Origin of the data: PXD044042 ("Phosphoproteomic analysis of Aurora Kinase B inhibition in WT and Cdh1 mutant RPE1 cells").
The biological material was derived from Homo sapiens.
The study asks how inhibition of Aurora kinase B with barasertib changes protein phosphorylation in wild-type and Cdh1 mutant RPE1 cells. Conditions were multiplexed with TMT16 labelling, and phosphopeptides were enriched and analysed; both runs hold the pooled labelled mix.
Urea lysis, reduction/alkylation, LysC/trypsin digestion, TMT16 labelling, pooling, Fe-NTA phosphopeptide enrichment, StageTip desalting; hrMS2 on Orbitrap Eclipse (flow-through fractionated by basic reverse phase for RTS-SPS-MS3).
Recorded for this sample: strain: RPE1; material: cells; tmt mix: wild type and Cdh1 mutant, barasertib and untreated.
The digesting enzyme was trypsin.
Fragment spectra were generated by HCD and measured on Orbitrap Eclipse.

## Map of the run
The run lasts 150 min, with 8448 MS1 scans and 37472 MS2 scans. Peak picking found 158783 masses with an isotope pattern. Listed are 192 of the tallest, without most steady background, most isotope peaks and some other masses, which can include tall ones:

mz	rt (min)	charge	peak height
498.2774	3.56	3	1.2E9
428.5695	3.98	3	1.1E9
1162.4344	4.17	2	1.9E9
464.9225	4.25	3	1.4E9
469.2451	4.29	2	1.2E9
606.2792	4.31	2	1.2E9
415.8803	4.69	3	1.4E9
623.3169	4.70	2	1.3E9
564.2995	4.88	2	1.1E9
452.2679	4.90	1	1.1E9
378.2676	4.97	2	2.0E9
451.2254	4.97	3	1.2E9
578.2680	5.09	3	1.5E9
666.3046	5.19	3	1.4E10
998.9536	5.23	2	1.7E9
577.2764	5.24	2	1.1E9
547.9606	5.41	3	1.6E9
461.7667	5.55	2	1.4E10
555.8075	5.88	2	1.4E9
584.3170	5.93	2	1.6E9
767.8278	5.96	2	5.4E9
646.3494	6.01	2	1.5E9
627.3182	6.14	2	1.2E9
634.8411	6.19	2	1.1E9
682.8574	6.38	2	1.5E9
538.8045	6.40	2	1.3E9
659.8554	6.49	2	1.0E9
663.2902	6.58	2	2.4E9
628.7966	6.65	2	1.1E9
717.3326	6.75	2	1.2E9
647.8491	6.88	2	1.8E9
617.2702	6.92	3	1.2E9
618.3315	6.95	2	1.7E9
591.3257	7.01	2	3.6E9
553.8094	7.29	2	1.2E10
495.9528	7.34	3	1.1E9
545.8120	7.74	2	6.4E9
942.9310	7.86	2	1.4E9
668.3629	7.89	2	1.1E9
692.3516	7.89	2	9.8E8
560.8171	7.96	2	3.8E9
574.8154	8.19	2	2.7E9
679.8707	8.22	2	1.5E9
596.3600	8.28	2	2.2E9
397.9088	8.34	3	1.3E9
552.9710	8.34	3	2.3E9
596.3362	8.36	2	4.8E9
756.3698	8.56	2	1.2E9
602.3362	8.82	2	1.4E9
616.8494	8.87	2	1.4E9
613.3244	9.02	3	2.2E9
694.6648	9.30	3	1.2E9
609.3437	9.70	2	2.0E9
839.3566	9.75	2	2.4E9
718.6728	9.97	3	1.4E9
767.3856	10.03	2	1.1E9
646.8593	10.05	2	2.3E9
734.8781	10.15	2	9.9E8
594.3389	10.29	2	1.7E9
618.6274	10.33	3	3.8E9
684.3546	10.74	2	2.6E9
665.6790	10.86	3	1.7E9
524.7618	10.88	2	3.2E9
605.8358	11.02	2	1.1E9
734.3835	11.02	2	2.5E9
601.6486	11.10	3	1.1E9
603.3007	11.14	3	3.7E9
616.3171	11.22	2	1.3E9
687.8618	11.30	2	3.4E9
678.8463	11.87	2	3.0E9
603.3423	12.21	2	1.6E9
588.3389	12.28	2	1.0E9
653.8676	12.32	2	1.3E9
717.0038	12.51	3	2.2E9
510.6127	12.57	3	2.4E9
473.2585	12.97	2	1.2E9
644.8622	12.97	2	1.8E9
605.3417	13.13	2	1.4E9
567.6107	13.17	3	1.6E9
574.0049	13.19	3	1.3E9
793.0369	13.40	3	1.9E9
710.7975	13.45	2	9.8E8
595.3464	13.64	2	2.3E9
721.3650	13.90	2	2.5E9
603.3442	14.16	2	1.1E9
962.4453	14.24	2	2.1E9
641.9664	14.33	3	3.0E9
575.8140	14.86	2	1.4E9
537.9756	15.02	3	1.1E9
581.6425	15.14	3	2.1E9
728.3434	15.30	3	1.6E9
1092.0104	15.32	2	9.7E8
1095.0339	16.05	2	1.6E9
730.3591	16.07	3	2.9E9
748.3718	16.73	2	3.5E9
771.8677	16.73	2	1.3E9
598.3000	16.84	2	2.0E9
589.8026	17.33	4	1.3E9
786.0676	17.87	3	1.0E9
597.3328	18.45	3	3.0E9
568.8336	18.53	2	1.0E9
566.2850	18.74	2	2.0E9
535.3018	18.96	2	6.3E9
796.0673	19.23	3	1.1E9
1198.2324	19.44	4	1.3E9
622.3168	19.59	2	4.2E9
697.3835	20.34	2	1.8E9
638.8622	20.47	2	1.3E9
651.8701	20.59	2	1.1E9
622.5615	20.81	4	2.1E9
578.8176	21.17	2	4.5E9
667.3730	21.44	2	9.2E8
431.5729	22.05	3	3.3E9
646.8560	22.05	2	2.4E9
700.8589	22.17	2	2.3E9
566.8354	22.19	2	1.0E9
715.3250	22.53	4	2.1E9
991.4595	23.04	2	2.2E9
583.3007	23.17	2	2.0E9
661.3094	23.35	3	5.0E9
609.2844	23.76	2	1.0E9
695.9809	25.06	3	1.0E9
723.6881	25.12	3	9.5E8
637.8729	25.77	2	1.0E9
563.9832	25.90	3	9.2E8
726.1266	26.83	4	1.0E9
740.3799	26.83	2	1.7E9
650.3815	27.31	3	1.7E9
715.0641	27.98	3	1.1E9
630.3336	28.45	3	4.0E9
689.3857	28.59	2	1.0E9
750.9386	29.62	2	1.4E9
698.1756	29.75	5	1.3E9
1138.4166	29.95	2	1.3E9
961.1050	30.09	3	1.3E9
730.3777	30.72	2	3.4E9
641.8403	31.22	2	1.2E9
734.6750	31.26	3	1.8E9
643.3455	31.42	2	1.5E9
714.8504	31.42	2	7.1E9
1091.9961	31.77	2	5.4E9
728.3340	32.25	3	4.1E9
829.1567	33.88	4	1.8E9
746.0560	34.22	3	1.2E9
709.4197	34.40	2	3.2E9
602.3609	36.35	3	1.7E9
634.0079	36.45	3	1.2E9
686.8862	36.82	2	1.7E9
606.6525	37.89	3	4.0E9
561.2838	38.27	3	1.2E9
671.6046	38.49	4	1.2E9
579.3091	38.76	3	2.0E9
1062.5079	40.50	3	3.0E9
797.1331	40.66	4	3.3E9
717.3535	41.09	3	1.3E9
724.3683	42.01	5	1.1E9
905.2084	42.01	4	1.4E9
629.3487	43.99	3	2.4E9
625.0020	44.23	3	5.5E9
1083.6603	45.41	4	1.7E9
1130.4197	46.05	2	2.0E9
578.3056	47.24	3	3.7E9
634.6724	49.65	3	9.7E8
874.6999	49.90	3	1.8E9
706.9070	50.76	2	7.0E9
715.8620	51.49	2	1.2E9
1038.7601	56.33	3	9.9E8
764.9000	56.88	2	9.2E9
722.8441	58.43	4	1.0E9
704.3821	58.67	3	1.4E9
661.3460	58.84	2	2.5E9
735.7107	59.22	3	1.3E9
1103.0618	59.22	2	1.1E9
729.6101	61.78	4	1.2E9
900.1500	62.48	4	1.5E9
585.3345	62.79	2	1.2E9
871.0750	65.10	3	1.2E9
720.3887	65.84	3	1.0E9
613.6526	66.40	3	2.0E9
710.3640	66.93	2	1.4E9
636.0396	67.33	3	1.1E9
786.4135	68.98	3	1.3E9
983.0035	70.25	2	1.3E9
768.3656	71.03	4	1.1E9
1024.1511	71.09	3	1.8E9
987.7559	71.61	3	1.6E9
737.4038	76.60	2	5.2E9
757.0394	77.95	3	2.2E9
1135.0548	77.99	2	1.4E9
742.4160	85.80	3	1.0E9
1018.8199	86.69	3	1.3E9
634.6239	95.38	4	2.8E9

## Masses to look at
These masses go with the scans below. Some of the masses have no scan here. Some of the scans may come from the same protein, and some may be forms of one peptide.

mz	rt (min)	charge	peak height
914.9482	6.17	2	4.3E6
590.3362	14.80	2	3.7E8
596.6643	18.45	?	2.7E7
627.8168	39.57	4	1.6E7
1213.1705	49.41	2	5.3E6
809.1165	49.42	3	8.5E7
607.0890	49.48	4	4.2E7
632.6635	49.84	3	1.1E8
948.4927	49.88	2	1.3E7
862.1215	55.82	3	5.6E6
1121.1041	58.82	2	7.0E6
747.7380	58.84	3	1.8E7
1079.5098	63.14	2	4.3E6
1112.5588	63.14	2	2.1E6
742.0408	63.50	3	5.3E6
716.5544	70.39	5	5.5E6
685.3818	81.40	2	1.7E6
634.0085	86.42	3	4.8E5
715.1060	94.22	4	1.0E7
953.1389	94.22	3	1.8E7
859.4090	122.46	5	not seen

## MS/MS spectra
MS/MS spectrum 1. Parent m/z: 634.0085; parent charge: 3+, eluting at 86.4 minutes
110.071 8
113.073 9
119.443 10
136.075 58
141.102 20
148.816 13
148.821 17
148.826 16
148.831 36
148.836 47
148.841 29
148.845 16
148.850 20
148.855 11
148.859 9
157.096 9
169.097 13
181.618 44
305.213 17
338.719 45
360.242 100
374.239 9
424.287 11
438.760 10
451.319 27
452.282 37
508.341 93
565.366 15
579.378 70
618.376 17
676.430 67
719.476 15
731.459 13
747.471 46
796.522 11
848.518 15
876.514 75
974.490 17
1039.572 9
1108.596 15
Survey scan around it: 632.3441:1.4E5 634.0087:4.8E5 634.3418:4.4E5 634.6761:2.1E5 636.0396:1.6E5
Assignments:
| m/z | ion |
|---|---|
| 136.075 | Y immonium |
| 141.102 | int PA-CO |
| 169.097 | int PA |
| 305.213 | intact tag |
| 338.719 | y4²⁺ |
| 424.287 | a1 |
| 451.319 | y1 |
| 452.282 | b1 |
| 508.341 | y2 |
| 565.366 | b2 |
| 579.378 | y3 |
| 676.430 | y4 |
| 747.471 | b4-H3PO4 |
| 876.514 | b5-H3PO4 |
| 974.490 | b5 |
| 1039.572 | b6-H3PO4 |
Candidate sequences:
* (+304.21)-FLS(+79.97)LEYSPAGK(+304.21) (0.99)

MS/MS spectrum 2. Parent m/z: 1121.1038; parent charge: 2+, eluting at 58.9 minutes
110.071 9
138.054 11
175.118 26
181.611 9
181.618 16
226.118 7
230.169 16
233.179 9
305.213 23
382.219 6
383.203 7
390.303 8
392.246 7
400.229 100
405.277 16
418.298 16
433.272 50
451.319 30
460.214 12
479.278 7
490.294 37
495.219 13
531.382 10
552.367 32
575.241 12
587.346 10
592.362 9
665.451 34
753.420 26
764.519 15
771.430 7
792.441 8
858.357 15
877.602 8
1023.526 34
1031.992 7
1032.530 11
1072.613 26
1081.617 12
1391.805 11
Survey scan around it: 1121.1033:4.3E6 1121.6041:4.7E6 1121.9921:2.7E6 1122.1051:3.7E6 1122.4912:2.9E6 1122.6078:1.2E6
Assignments:
| m/z | ion |
|---|---|
| 305.213 | intact tag |
| 405.277 | a1 |
| 433.272 | b1 |
| 451.319 | y1 |
| 490.294 | b2 |
| 552.367 | y2 |
| 587.346 | b3 |
| 665.451 | y3 |
| 753.420 | b5-H3PO4 |
| 764.519 | y4 |
| 877.602 | y5 |
Candidate sequences:
* (+304.21)-QGPPS(+79.97)PC(+57.02)QQLVLTK(+304.21) (0.99)

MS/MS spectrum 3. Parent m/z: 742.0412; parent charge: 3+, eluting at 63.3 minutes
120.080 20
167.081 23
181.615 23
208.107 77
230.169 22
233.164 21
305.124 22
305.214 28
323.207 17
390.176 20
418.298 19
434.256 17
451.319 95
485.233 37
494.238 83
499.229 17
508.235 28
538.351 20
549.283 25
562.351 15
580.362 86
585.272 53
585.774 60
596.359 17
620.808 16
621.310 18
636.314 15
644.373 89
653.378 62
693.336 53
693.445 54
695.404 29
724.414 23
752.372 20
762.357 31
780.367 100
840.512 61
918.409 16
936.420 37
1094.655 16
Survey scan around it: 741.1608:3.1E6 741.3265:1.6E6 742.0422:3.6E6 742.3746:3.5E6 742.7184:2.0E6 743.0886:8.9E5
Assignments:
| m/z | ion |
|---|---|
| 120.080 | F immonium |
| 305.214 | intact tag |
| 434.256 | b1 |
| 451.319 | y1 |
| 549.283 | b2 |
| 562.351 | y2-H2O |
| 580.362 | y2 |
| 636.314 | b3 |
| 693.336 | b4 |
| 693.445 | y3 |
| 752.372 | a5 |
| 762.357 | b5-H2O |
| 780.367 | b5 |
| 840.512 | y4 |
| 936.420 | b7-H3PO4 |
Candidate sequences:
* (+304.21)-EDSGSSS(+79.97)PPGVFLEK(+304.21) (0.85)
* (+304.21)-EDSGSS(+79.97)SPPGVFLEK(+304.21) (0.10)
These differ only in where the modification sits.

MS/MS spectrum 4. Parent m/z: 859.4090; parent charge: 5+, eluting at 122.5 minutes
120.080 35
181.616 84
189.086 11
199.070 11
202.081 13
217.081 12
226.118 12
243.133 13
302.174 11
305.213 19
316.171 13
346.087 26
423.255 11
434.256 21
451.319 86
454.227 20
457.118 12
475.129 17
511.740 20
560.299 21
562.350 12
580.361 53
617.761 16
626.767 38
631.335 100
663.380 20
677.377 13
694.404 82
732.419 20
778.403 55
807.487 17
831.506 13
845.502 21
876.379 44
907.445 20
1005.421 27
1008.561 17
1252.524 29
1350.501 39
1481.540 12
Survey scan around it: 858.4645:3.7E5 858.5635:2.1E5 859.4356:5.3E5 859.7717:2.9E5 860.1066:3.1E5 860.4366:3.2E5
Assignments:
| m/z | ion |
|---|---|
| 120.080 | F immonium |
| 189.086 | int ST |
| 199.070 | int ES-H2O |
| 202.081 | int SN |
| 217.081 | int ES |
| 243.133 | int LE |
| 305.213 | intact tag |
| 346.087 | int DDD |
| 434.256 | b1 |
| 451.319 | y1 |
| 475.129 | int EDDD |
| 560.299 | b3-H3PO4 |
| 562.350 | y2-H2O |
| 580.361 | y2 |
| 631.335 | b4-H3PO4 |
| 677.377 | y3-NH3 |
| 694.404 | y3 |
| 778.403 | b5-H3PO4 |
| 807.487 | y4 |
| 876.379 | b5 |
| 907.445 | b6-H3PO4 |
| 1005.421 | b6 |
| 1008.561 | y6 |
| 1252.524 | b9-H3PO4 |
| 1350.501 | b9 |
| 1481.540 | b10 |
Candidate sequences:
* (+304.21)-EGS(+79.97)AFEDDDMLVSTTTSNLLLESEQSTSNLNEK(+304.21) (0.90)

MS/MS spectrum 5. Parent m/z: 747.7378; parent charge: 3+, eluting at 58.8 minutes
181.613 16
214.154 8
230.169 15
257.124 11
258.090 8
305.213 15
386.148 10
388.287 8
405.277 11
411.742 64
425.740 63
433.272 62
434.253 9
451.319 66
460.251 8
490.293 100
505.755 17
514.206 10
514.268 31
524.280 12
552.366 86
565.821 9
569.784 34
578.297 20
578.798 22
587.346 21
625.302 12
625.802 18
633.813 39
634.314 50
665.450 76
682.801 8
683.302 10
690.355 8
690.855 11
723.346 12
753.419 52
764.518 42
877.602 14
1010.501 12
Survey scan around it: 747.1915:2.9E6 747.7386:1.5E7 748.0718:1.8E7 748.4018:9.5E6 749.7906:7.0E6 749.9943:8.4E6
Same neutral mass as scan 2, in a different charge state and at about the same time. Shared peaks include scan 2's b1, b2, b3, y1, y2, y3, y4 and y5.
Assignments:
| m/z | ion |
|---|---|
| 257.124 | int QQ |
| 258.090 | int PC(+57.02) |
| 305.213 | intact tag |
| 386.148 | int PC(+57.02)Q |
| 405.277 | a1 |
| 433.272 | b1 |
| 451.319 | y1 |
| 490.293 | b2 |
| 514.206 | int PC(+57.02)QQ |
| 552.366 | y2 |
| 587.346 | b3 |
| 665.450 | y3 |
| 753.419 | b5-H3PO4 |
| 764.518 | y4 |
| 877.602 | y5 |
| 1010.501 | b7-H3PO4 |
Candidate sequences:
* (+304.21)-QGPPS(+79.97)PC(+57.02)QQLVLTK(+304.21) (0.99)

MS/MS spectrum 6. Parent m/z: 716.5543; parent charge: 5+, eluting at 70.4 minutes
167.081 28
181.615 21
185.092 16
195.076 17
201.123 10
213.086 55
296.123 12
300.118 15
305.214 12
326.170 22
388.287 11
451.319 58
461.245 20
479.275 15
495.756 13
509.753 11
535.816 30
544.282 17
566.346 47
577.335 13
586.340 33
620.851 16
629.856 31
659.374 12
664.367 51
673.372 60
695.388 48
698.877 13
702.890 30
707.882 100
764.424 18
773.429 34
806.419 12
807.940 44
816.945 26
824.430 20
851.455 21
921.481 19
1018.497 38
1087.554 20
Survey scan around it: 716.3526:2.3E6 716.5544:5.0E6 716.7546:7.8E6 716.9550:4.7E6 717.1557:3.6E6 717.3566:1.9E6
Assignments:
| m/z | ion |
|---|---|
| 167.081 | int PS-H2O |
| 185.092 | int PS |
| 201.123 | int SL |
| 213.086 | int PD |
| 300.118 | int SPD |
| 305.214 | intact tag |
| 326.170 | int PDI |
| 451.319 | y1 |
| 461.245 | y5²⁺ |
| 479.275 | b6²⁺ |
| 495.756 | y6-H3PO4²⁺ |
| 535.816 | b7²⁺ |
| 544.282 | y7-H3PO4²⁺ |
| 566.346 | y2 |
| 577.335 | b8-H2O²⁺ |
| 586.340 | b8²⁺ |
| 620.851 | b9-H2O²⁺ |
| 629.856 | b9²⁺ |
| 664.367 | b10-H2O²⁺ |
| 673.372 | b10²⁺ |
| 695.388 | y3 |
| 707.882 | b11-H2O²⁺ |
| 764.424 | b12-H2O²⁺ |
| 773.429 | b12²⁺ |
| 806.419 | y4-H2O |
| 807.940 | b13-H2O²⁺ |
| 816.945 | b13²⁺ |
| 824.430 | y4 |
| 851.455 | b14-H2O²⁺ |
| 921.481 | y5 |
| 1087.554 | y7-H3PO4 |
Candidate sequences:
* (+304.21)-RPPSQSLTSSSLSSPDIFDSPS(+79.97)PEEDK(+304.21) (0.75)
* (+304.21)-RPPSQSLTSS(+79.97)SLSSPDIFDSPSPEEDK(+304.21) (0.05)
* (+304.21)-RPPSQSLTS(+79.97)SSLSSPDIFDSPSPEEDK(+304.21) (0.05)
These differ only in where the modification sits.

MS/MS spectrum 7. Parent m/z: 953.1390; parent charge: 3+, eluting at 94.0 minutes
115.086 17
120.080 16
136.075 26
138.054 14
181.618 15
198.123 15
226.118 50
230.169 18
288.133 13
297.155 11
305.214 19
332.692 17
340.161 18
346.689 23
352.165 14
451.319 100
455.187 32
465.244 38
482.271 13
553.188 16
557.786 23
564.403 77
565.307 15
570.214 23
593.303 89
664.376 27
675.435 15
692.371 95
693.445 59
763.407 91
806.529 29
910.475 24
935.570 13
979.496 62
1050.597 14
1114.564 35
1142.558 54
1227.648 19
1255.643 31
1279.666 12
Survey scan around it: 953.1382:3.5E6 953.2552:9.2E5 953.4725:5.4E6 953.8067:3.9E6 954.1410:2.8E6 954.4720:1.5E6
Assignments:
| m/z | ion |
|---|---|
| 120.080 | F immonium |
| 136.075 | Y immonium |
| 198.123 | int PQ-CO |
| 226.118 | int PQ |
| 305.214 | intact tag |
| 340.161 | int PQN |
| 451.319 | y1 |
| 455.187 | int PQND |
| 465.244 | b1 |
| 564.403 | y2 |
| 565.307 | a2 |
| 570.214 | int PQNDD |
| 593.303 | b2 |
| 664.376 | a3 |
| 675.435 | y3-H2O |
| 692.371 | b3 |
| 693.445 | y3 |
| 763.407 | b4 |
| 806.529 | y4 |
| 910.475 | b5 |
| 935.570 | y5 |
| 979.496 | b6-H3PO4 |
| 1050.597 | y6 |
| 1142.558 | b7-H3PO4 |
| 1255.643 | b8-H3PO4 |
| 1279.666 | y8 |
Candidate sequences:
* (+304.21)-C(+57.02)QVAFS(+79.97)YLPQNDDELELK(+304.21) (0.99)

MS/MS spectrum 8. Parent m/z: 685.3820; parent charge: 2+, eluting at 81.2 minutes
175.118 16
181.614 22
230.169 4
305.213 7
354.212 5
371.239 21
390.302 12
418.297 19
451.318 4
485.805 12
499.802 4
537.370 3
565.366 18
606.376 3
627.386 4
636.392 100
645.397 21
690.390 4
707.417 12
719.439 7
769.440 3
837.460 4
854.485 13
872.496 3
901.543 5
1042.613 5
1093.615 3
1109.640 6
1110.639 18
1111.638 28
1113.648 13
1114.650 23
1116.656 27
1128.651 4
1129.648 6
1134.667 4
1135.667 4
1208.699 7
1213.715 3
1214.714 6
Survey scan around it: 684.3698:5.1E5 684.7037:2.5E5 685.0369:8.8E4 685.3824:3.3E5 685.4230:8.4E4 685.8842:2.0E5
Assignments:
| m/z | ion |
|---|---|
| 175.118 | y1 |
| 305.213 | intact tag |
| 354.212 | y3-NH3 |
| 371.239 | y3 |
| 390.302 | a1 |
| 418.297 | b1 |
| 537.370 | a2 |
| 565.366 | b2 |
| 636.392 | precursor-H3PO4²⁺ |
| 707.417 | y7-H3PO4 |
| 719.439 | b4 |
| 854.485 | y8-H3PO4 |
| 901.543 | b6-H3PO4 |
Candidate sequences:
* (+304.21)-IFPGLS(+79.97)PVR (0.99)

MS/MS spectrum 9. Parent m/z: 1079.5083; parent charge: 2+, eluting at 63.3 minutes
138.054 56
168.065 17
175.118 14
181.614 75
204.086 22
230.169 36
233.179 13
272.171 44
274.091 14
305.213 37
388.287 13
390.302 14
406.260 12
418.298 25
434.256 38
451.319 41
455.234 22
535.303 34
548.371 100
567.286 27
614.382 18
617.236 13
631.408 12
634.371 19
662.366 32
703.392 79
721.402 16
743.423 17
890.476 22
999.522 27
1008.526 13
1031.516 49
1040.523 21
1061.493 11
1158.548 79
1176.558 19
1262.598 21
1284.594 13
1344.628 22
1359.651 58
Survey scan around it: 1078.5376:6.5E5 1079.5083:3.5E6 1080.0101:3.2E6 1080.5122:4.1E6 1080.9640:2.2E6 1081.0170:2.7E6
Assignments:
| m/z | ion |
|---|---|
| 305.213 | intact tag |
| 390.302 | a1 |
| 418.298 | b1 |
| 451.319 | y1 |
| 548.371 | y2 |
| 631.408 | y3-H3PO4 |
| 634.371 | a3 |
| 662.366 | b3 |
| 890.476 | b5 |
Candidate sequences:
* (+304.21)-LEDLDTC(+57.02)MM(+15.99)T(+79.97)PK(+304.21) (0.45)
* (+304.21)-LEDLDTC(+57.02)M(+15.99)MT(+79.97)PK(+304.21) (0.45)
* (+304.21)-LEDLDT(+79.97)C(+57.02)MM(+15.99)TPK(+304.21) (0.05)
These differ only in where the modification sits.

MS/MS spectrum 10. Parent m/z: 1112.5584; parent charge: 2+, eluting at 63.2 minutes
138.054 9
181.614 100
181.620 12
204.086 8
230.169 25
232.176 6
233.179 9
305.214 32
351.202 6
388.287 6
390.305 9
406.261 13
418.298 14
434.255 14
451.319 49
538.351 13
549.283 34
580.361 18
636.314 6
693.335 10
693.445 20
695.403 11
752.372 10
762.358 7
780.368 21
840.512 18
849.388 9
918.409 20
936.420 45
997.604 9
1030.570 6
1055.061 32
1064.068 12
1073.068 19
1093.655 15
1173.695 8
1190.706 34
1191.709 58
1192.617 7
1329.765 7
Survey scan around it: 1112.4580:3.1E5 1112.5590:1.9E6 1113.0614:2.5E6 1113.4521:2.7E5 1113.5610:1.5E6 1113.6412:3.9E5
The same neutral mass as scan 3, in a different charge state and at about the same time. The peaks in common include that scan's b2, b3, b4, b5, y1, y2, y3 and y4.
Assignments:
| m/z | ion |
|---|---|
| 305.214 | intact tag |
| 351.202 | int PPGV |
| 406.261 | a1 |
| 434.255 | b1 |
| 451.319 | y1 |
| 549.283 | b2 |
| 580.361 | y2 |
| 636.314 | b3 |
| 693.335 | b4 |
| 693.445 | y3 |
| 752.372 | a5 |
| 762.358 | b5-H2O |
| 780.368 | b5 |
| 840.512 | y4 |
| 849.388 | b6-H2O |
| 936.420 | b7-H3PO4 |
| 1093.655 | y7 |
| 1190.706 | y8 |
Candidate sequences:
* (+304.21)-EDSGSSS(+79.97)PPGVFLEK(+304.21) (0.80)
* (+304.21)-EDSGSS(+79.97)SPPGVFLEK(+304.21) (0.15)
These differ only in where the modification sits.

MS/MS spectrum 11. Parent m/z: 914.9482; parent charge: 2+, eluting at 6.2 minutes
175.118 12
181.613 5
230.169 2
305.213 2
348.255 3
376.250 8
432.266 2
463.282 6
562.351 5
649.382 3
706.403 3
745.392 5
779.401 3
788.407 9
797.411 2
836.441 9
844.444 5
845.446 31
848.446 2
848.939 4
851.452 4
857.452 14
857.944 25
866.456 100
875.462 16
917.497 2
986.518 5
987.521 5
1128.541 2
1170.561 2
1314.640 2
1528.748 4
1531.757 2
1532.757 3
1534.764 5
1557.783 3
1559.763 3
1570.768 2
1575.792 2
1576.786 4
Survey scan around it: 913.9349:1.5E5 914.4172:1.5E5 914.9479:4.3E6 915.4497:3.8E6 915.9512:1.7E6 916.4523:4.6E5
Assignments:
| m/z | ion |
|---|---|
| 175.118 | y1 |
| 305.213 | intact tag |
| 348.255 | a1 |
| 376.250 | b1 |
| 432.266 | y3 |
| 463.282 | b2 |
| 562.351 | b3 |
| 649.382 | b4 |
| 706.403 | b5 |
| 745.392 | y6 |
| 917.497 | b7 |
| 986.518 | b8-H3PO4 |
| 987.521 | b8-H3PO4 iso1 |
Candidate sequences:
* (+304.21)-ASVSGPNS(+79.97)PSETRR (0.98)

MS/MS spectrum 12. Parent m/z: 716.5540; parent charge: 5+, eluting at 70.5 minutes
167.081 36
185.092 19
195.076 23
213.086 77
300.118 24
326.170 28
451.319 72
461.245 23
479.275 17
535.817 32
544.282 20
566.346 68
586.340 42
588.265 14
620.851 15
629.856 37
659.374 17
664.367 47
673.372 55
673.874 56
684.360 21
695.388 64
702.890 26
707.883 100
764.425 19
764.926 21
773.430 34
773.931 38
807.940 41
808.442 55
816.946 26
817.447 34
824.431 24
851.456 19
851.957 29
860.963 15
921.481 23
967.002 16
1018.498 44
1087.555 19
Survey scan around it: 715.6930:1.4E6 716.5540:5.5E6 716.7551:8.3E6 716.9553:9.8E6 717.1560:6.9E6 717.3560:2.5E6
Assignments:
| m/z | ion |
|---|---|
| 167.081 | int PS-H2O |
| 185.092 | int PS |
| 213.086 | int PD |
| 300.118 | int SPD |
| 326.170 | int PDI |
| 451.319 | y1 |
| 461.245 | y5²⁺ |
| 479.275 | b6²⁺ |
| 535.817 | b7²⁺ |
| 544.282 | y7-H3PO4²⁺ |
| 566.346 | y2 |
| 586.340 | b8²⁺ |
| 588.265 | int PDIFD |
| 620.851 | b9-H2O²⁺ |
| 629.856 | b9²⁺ |
| 664.367 | b10-H2O²⁺ |
| 673.372 | b10²⁺ |
| 673.874 | b10²⁺ iso1 |
| 695.388 | y3 |
| 707.883 | b11-H2O²⁺ |
| 764.425 | b12-H2O²⁺ |
| 764.926 | b12-H2O²⁺ iso1 |
| 773.430 | b12²⁺ |
| 773.931 | b12²⁺ iso1 |
| 807.940 | b13-H2O²⁺ |
| 808.442 | b13-H2O²⁺ iso1 |
| 816.946 | b13²⁺ |
| 817.447 | b13²⁺ iso1 |
| 824.431 | y4 |
| 851.456 | b14-H2O²⁺ |
| 851.957 | b14-H2O²⁺ iso1 |
| 921.481 | y5 |
| 1087.555 | y7-H3PO4 |
Candidate sequences:
* (+304.21)-RPPSQSLTSSSLSSPDIFDSPS(+79.97)PEEDK(+304.21) (0.45)
* (+304.21)-RPPSQSLTSS(+79.97)SLSSPDIFDSPSPEEDK(+304.21) (0.20)
* (+304.21)-RPPSQSLTS(+79.97)SSLSSPDIFDSPSPEEDK(+304.21) (0.15)
* (+304.21)-RPPSQSLTSSS(+79.97)LSSPDIFDSPSPEEDK(+304.21) (0.15)
These differ only in where the modification sits.

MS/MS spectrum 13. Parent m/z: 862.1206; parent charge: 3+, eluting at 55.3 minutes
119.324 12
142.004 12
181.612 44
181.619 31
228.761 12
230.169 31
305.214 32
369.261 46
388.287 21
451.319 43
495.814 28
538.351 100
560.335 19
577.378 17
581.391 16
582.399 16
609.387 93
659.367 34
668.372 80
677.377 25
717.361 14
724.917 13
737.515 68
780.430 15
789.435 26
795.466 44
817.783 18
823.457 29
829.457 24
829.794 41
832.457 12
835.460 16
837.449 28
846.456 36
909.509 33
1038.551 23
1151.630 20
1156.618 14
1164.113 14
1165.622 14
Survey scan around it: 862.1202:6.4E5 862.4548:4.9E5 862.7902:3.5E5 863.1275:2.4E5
Assignments:
| m/z | ion |
|---|---|
| 305.214 | intact tag |
| 369.261 | b1²⁺ |
| 451.319 | y1 |
| 495.814 | b4-H3PO4²⁺ |
| 538.351 | y2 |
| 560.335 | b5-H3PO4²⁺ |
| 609.387 | y3 |
| 668.372 | b7-H3PO4²⁺ |
| 717.361 | b7²⁺ |
| 724.917 | b8-H3PO4²⁺ |
| 737.515 | b1 |
| 789.435 | b9-H3PO4²⁺ |
| 795.466 | y4 |
| 829.457 | precursor-H3PO4³⁺ |
| 829.794 | precursor-H3PO4³⁺ iso1 |
| 846.456 | b10-H3PO4²⁺ |
| 909.509 | y5 |
| 1038.551 | y6 |
| 1151.630 | y7 |
Candidate sequences:
* (+304.21)-K(+304.21)PSS(+79.97)ETDIENWASK(+304.21) (0.70)
* (+304.21)-K(+304.21)PS(+79.97)SETDIENWASK(+304.21) (0.30)
These differ only in where the modification sits.

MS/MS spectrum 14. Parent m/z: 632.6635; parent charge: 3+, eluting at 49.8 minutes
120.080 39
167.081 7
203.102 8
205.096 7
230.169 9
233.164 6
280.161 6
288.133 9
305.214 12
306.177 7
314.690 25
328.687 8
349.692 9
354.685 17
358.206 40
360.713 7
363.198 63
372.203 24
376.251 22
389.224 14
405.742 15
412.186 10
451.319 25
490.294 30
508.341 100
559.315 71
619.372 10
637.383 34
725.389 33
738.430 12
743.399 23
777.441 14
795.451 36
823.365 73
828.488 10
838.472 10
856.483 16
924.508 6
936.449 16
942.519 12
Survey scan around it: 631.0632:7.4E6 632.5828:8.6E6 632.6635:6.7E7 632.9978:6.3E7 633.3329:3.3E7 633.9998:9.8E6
Assignments:
| m/z | ion |
|---|---|
| 120.080 | F immonium |
| 205.096 | int FG |
| 305.214 | intact tag |
| 360.713 | y4-H2O²⁺ |
| 376.251 | b1 |
| 389.224 | y5-H2O²⁺ |
| 451.319 | y1 |
| 490.294 | b2 |
| 508.341 | y2 |
| 559.315 | b3-H3PO4 |
| 619.372 | y3-H2O |
| 637.383 | y3 |
| 738.430 | y4 |
| 743.399 | b5-H3PO4 |
| 777.441 | y5-H2O |
| 795.451 | y5 |
| 823.365 | b5-H2O |
| 856.483 | b6-H3PO4 |
| 924.508 | y6-H2O |
| 936.449 | b6-H2O |
| 942.519 | y6 |
Candidate sequences:
* (+304.21)-ANS(+79.97)PSLFGTEGK(+304.21) (0.99)

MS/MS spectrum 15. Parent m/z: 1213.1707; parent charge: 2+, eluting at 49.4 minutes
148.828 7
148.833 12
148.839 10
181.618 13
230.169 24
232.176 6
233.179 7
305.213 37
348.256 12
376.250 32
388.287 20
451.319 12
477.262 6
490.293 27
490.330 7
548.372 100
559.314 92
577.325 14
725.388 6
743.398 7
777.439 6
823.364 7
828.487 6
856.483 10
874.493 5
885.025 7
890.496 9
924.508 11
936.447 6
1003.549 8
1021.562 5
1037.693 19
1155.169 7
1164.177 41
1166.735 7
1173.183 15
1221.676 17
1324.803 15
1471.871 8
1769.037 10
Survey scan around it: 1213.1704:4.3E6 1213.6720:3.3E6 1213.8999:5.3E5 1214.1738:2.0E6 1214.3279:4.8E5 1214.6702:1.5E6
Against scan 14, the neutral mass is about 529.36 Da heavier. Recurring here: scan 14's b1, b2 and y1. Moved by the same mass: scan 14's y2 to 1037.693 (y4 here), y3 to 1166.735 (y5 here), y5 to 1324.803 (y7 here), y6 to 1471.871 (y8 here).
Assignments:
| m/z | ion |
|---|---|
| 305.213 | intact tag |
| 348.256 | a1 |
| 376.250 | b1 |
| 451.319 | y1 |
| 490.293 | b2 |
| 490.330 | int GK(+304.21) |
| 548.372 | y2 |
| 559.314 | b3-H3PO4 |
| 743.398 | b5-H3PO4 |
| 823.364 | b5-H2O |
| 856.483 | b6-H3PO4 |
| 885.025 | y11²⁺ |
| 890.496 | b12-H3PO4²⁺ |
| 936.447 | b6-H2O |
| 1003.549 | b7-H3PO4 |
| 1037.693 | y4 |
| 1164.177 | precursor-H3PO4²⁺ |
| 1166.735 | y5 |
| 1324.803 | y7 |
| 1471.871 | y8 |
| 1769.037 | y11 |
Candidate sequences:
* (+304.21)-ANS(+79.97)PSLFGTEGK(+304.21)PK(+304.21) (0.99)

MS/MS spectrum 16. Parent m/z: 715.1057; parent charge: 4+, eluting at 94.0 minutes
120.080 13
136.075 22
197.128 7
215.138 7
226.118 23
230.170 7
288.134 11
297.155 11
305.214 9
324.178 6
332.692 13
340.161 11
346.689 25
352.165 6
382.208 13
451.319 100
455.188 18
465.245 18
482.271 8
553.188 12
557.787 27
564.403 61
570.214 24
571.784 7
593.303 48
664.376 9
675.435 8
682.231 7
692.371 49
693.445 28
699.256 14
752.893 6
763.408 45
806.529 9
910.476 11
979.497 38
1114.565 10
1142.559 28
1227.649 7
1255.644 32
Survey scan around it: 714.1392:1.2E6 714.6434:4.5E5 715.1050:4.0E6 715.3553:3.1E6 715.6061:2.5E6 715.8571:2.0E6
The same neutral mass as scan 7, at another charge and at about the same time. The peaks in common include that scan's b2, b3, b4, b5, y1, y2, y3 and y4.
Assignments:
| m/z | ion |
|---|---|
| 120.080 | F immonium |
| 136.075 | Y immonium |
| 226.118 | int PQ |
| 305.214 | intact tag |
| 340.161 | int PQN |
| 451.319 | y1 |
| 455.188 | int PQND |
| 465.245 | b1 |
| 564.403 | y2 |
| 570.214 | int PQNDD |
| 593.303 | b2 |
| 664.376 | a3 |
| 675.435 | y3-H2O |
| 692.371 | b3 |
| 693.445 | y3 |
| 699.256 | int PQNDDE |
| 752.893 | y10²⁺ |
| 763.408 | b4 |
| 806.529 | y4 |
| 910.476 | b5 |
| 979.497 | b6-H3PO4 |
| 1142.559 | b7-H3PO4 |
| 1255.644 | b8-H3PO4 |
Candidate sequences:
* (+304.21)-C(+57.02)QVAFS(+79.97)YLPQNDDELELK(+304.21) (0.99)

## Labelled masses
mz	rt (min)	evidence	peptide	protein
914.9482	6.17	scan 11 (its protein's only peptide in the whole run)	(+304.21)-ASVSGPNS(+79.97)PSETRR	MID1 (rests on one peptide)
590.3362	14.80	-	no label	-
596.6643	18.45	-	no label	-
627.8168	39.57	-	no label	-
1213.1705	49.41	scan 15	(+304.21)-ANS(+79.97)PSLFGTEGK(+304.21)PK(+304.21)	SH3KBP1
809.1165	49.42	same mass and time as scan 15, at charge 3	(+304.21)-ANS(+79.97)PSLFGTEGK(+304.21)PK(+304.21)	SH3KBP1
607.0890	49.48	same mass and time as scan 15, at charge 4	(+304.21)-ANS(+79.97)PSLFGTEGK(+304.21)PK(+304.21)	SH3KBP1
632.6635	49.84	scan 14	(+304.21)-ANS(+79.97)PSLFGTEGK(+304.21)	SH3KBP1
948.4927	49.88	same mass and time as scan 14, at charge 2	(+304.21)-ANS(+79.97)PSLFGTEGK(+304.21)	SH3KBP1
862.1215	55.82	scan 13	(+304.21)-K(+304.21)PSS(+79.97)ETDIENWASK(+304.21) (site uncertain)	ARHGAP39
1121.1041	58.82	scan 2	(+304.21)-QGPPS(+79.97)PC(+57.02)QQLVLTK(+304.21)	ARHGAP39
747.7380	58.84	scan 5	(+304.21)-QGPPS(+79.97)PC(+57.02)QQLVLTK(+304.21)	ARHGAP39
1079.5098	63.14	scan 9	(+304.21)-LEDLDTC(+57.02)MM(+15.99)T(+79.97)PK(+304.21) (site uncertain)	CARMIL1
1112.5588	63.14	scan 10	(+304.21)-EDSGSSS(+79.97)PPGVFLEK(+304.21) (site uncertain)	ARHGAP39
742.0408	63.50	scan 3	(+304.21)-EDSGSSS(+79.97)PPGVFLEK(+304.21) (site uncertain)	ARHGAP39
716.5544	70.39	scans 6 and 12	(+304.21)-RPPSQSLTSSSLSSPDIFDSPS(+79.97)PEEDK(+304.21) (site uncertain)	SH3KBP1
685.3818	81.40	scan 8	(+304.21)-IFPGLS(+79.97)PVR	CARMIL1
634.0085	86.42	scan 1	(+304.21)-FLS(+79.97)LEYSPAGK(+304.21)	ARHGAP39
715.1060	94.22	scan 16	(+304.21)-C(+57.02)QVAFS(+79.97)YLPQNDDELELK(+304.21)	SH3KBP1
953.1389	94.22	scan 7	(+304.21)-C(+57.02)QVAFS(+79.97)YLPQNDDELELK(+304.21)	SH3KBP1
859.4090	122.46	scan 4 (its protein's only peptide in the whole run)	(+304.21)-EGS(+79.97)AFEDDDMLVSTTTSNLLLESEQSTSNLNEK(+304.21)	RAD21 (rests on one peptide)

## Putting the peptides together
- Scans 1, 2, 3, 5, 10 and 13: 4 peptides of Rho GTPase-activating protein 39 (ARHGAP39, Q9C0H5). These scans cover residues 167-181, 362-375, 382-392 and 687-700 of its 1083 residues.
- Scans 6, 7, 12, 14, 15 and 16: 4 peptides of SH3 domain-containing kinase-binding protein 1 (SH3KBP1, Q96B97). These scans cover residues 103-120, 490-516 and 585-598 of its 665 residues.
- Scans 8 and 9: 2 peptides of F-actin-uncapping protein LRRC16A (CARMIL1, Q5VZK9). These scans cover residues 117-125 and 907-918 of its 1371 residues.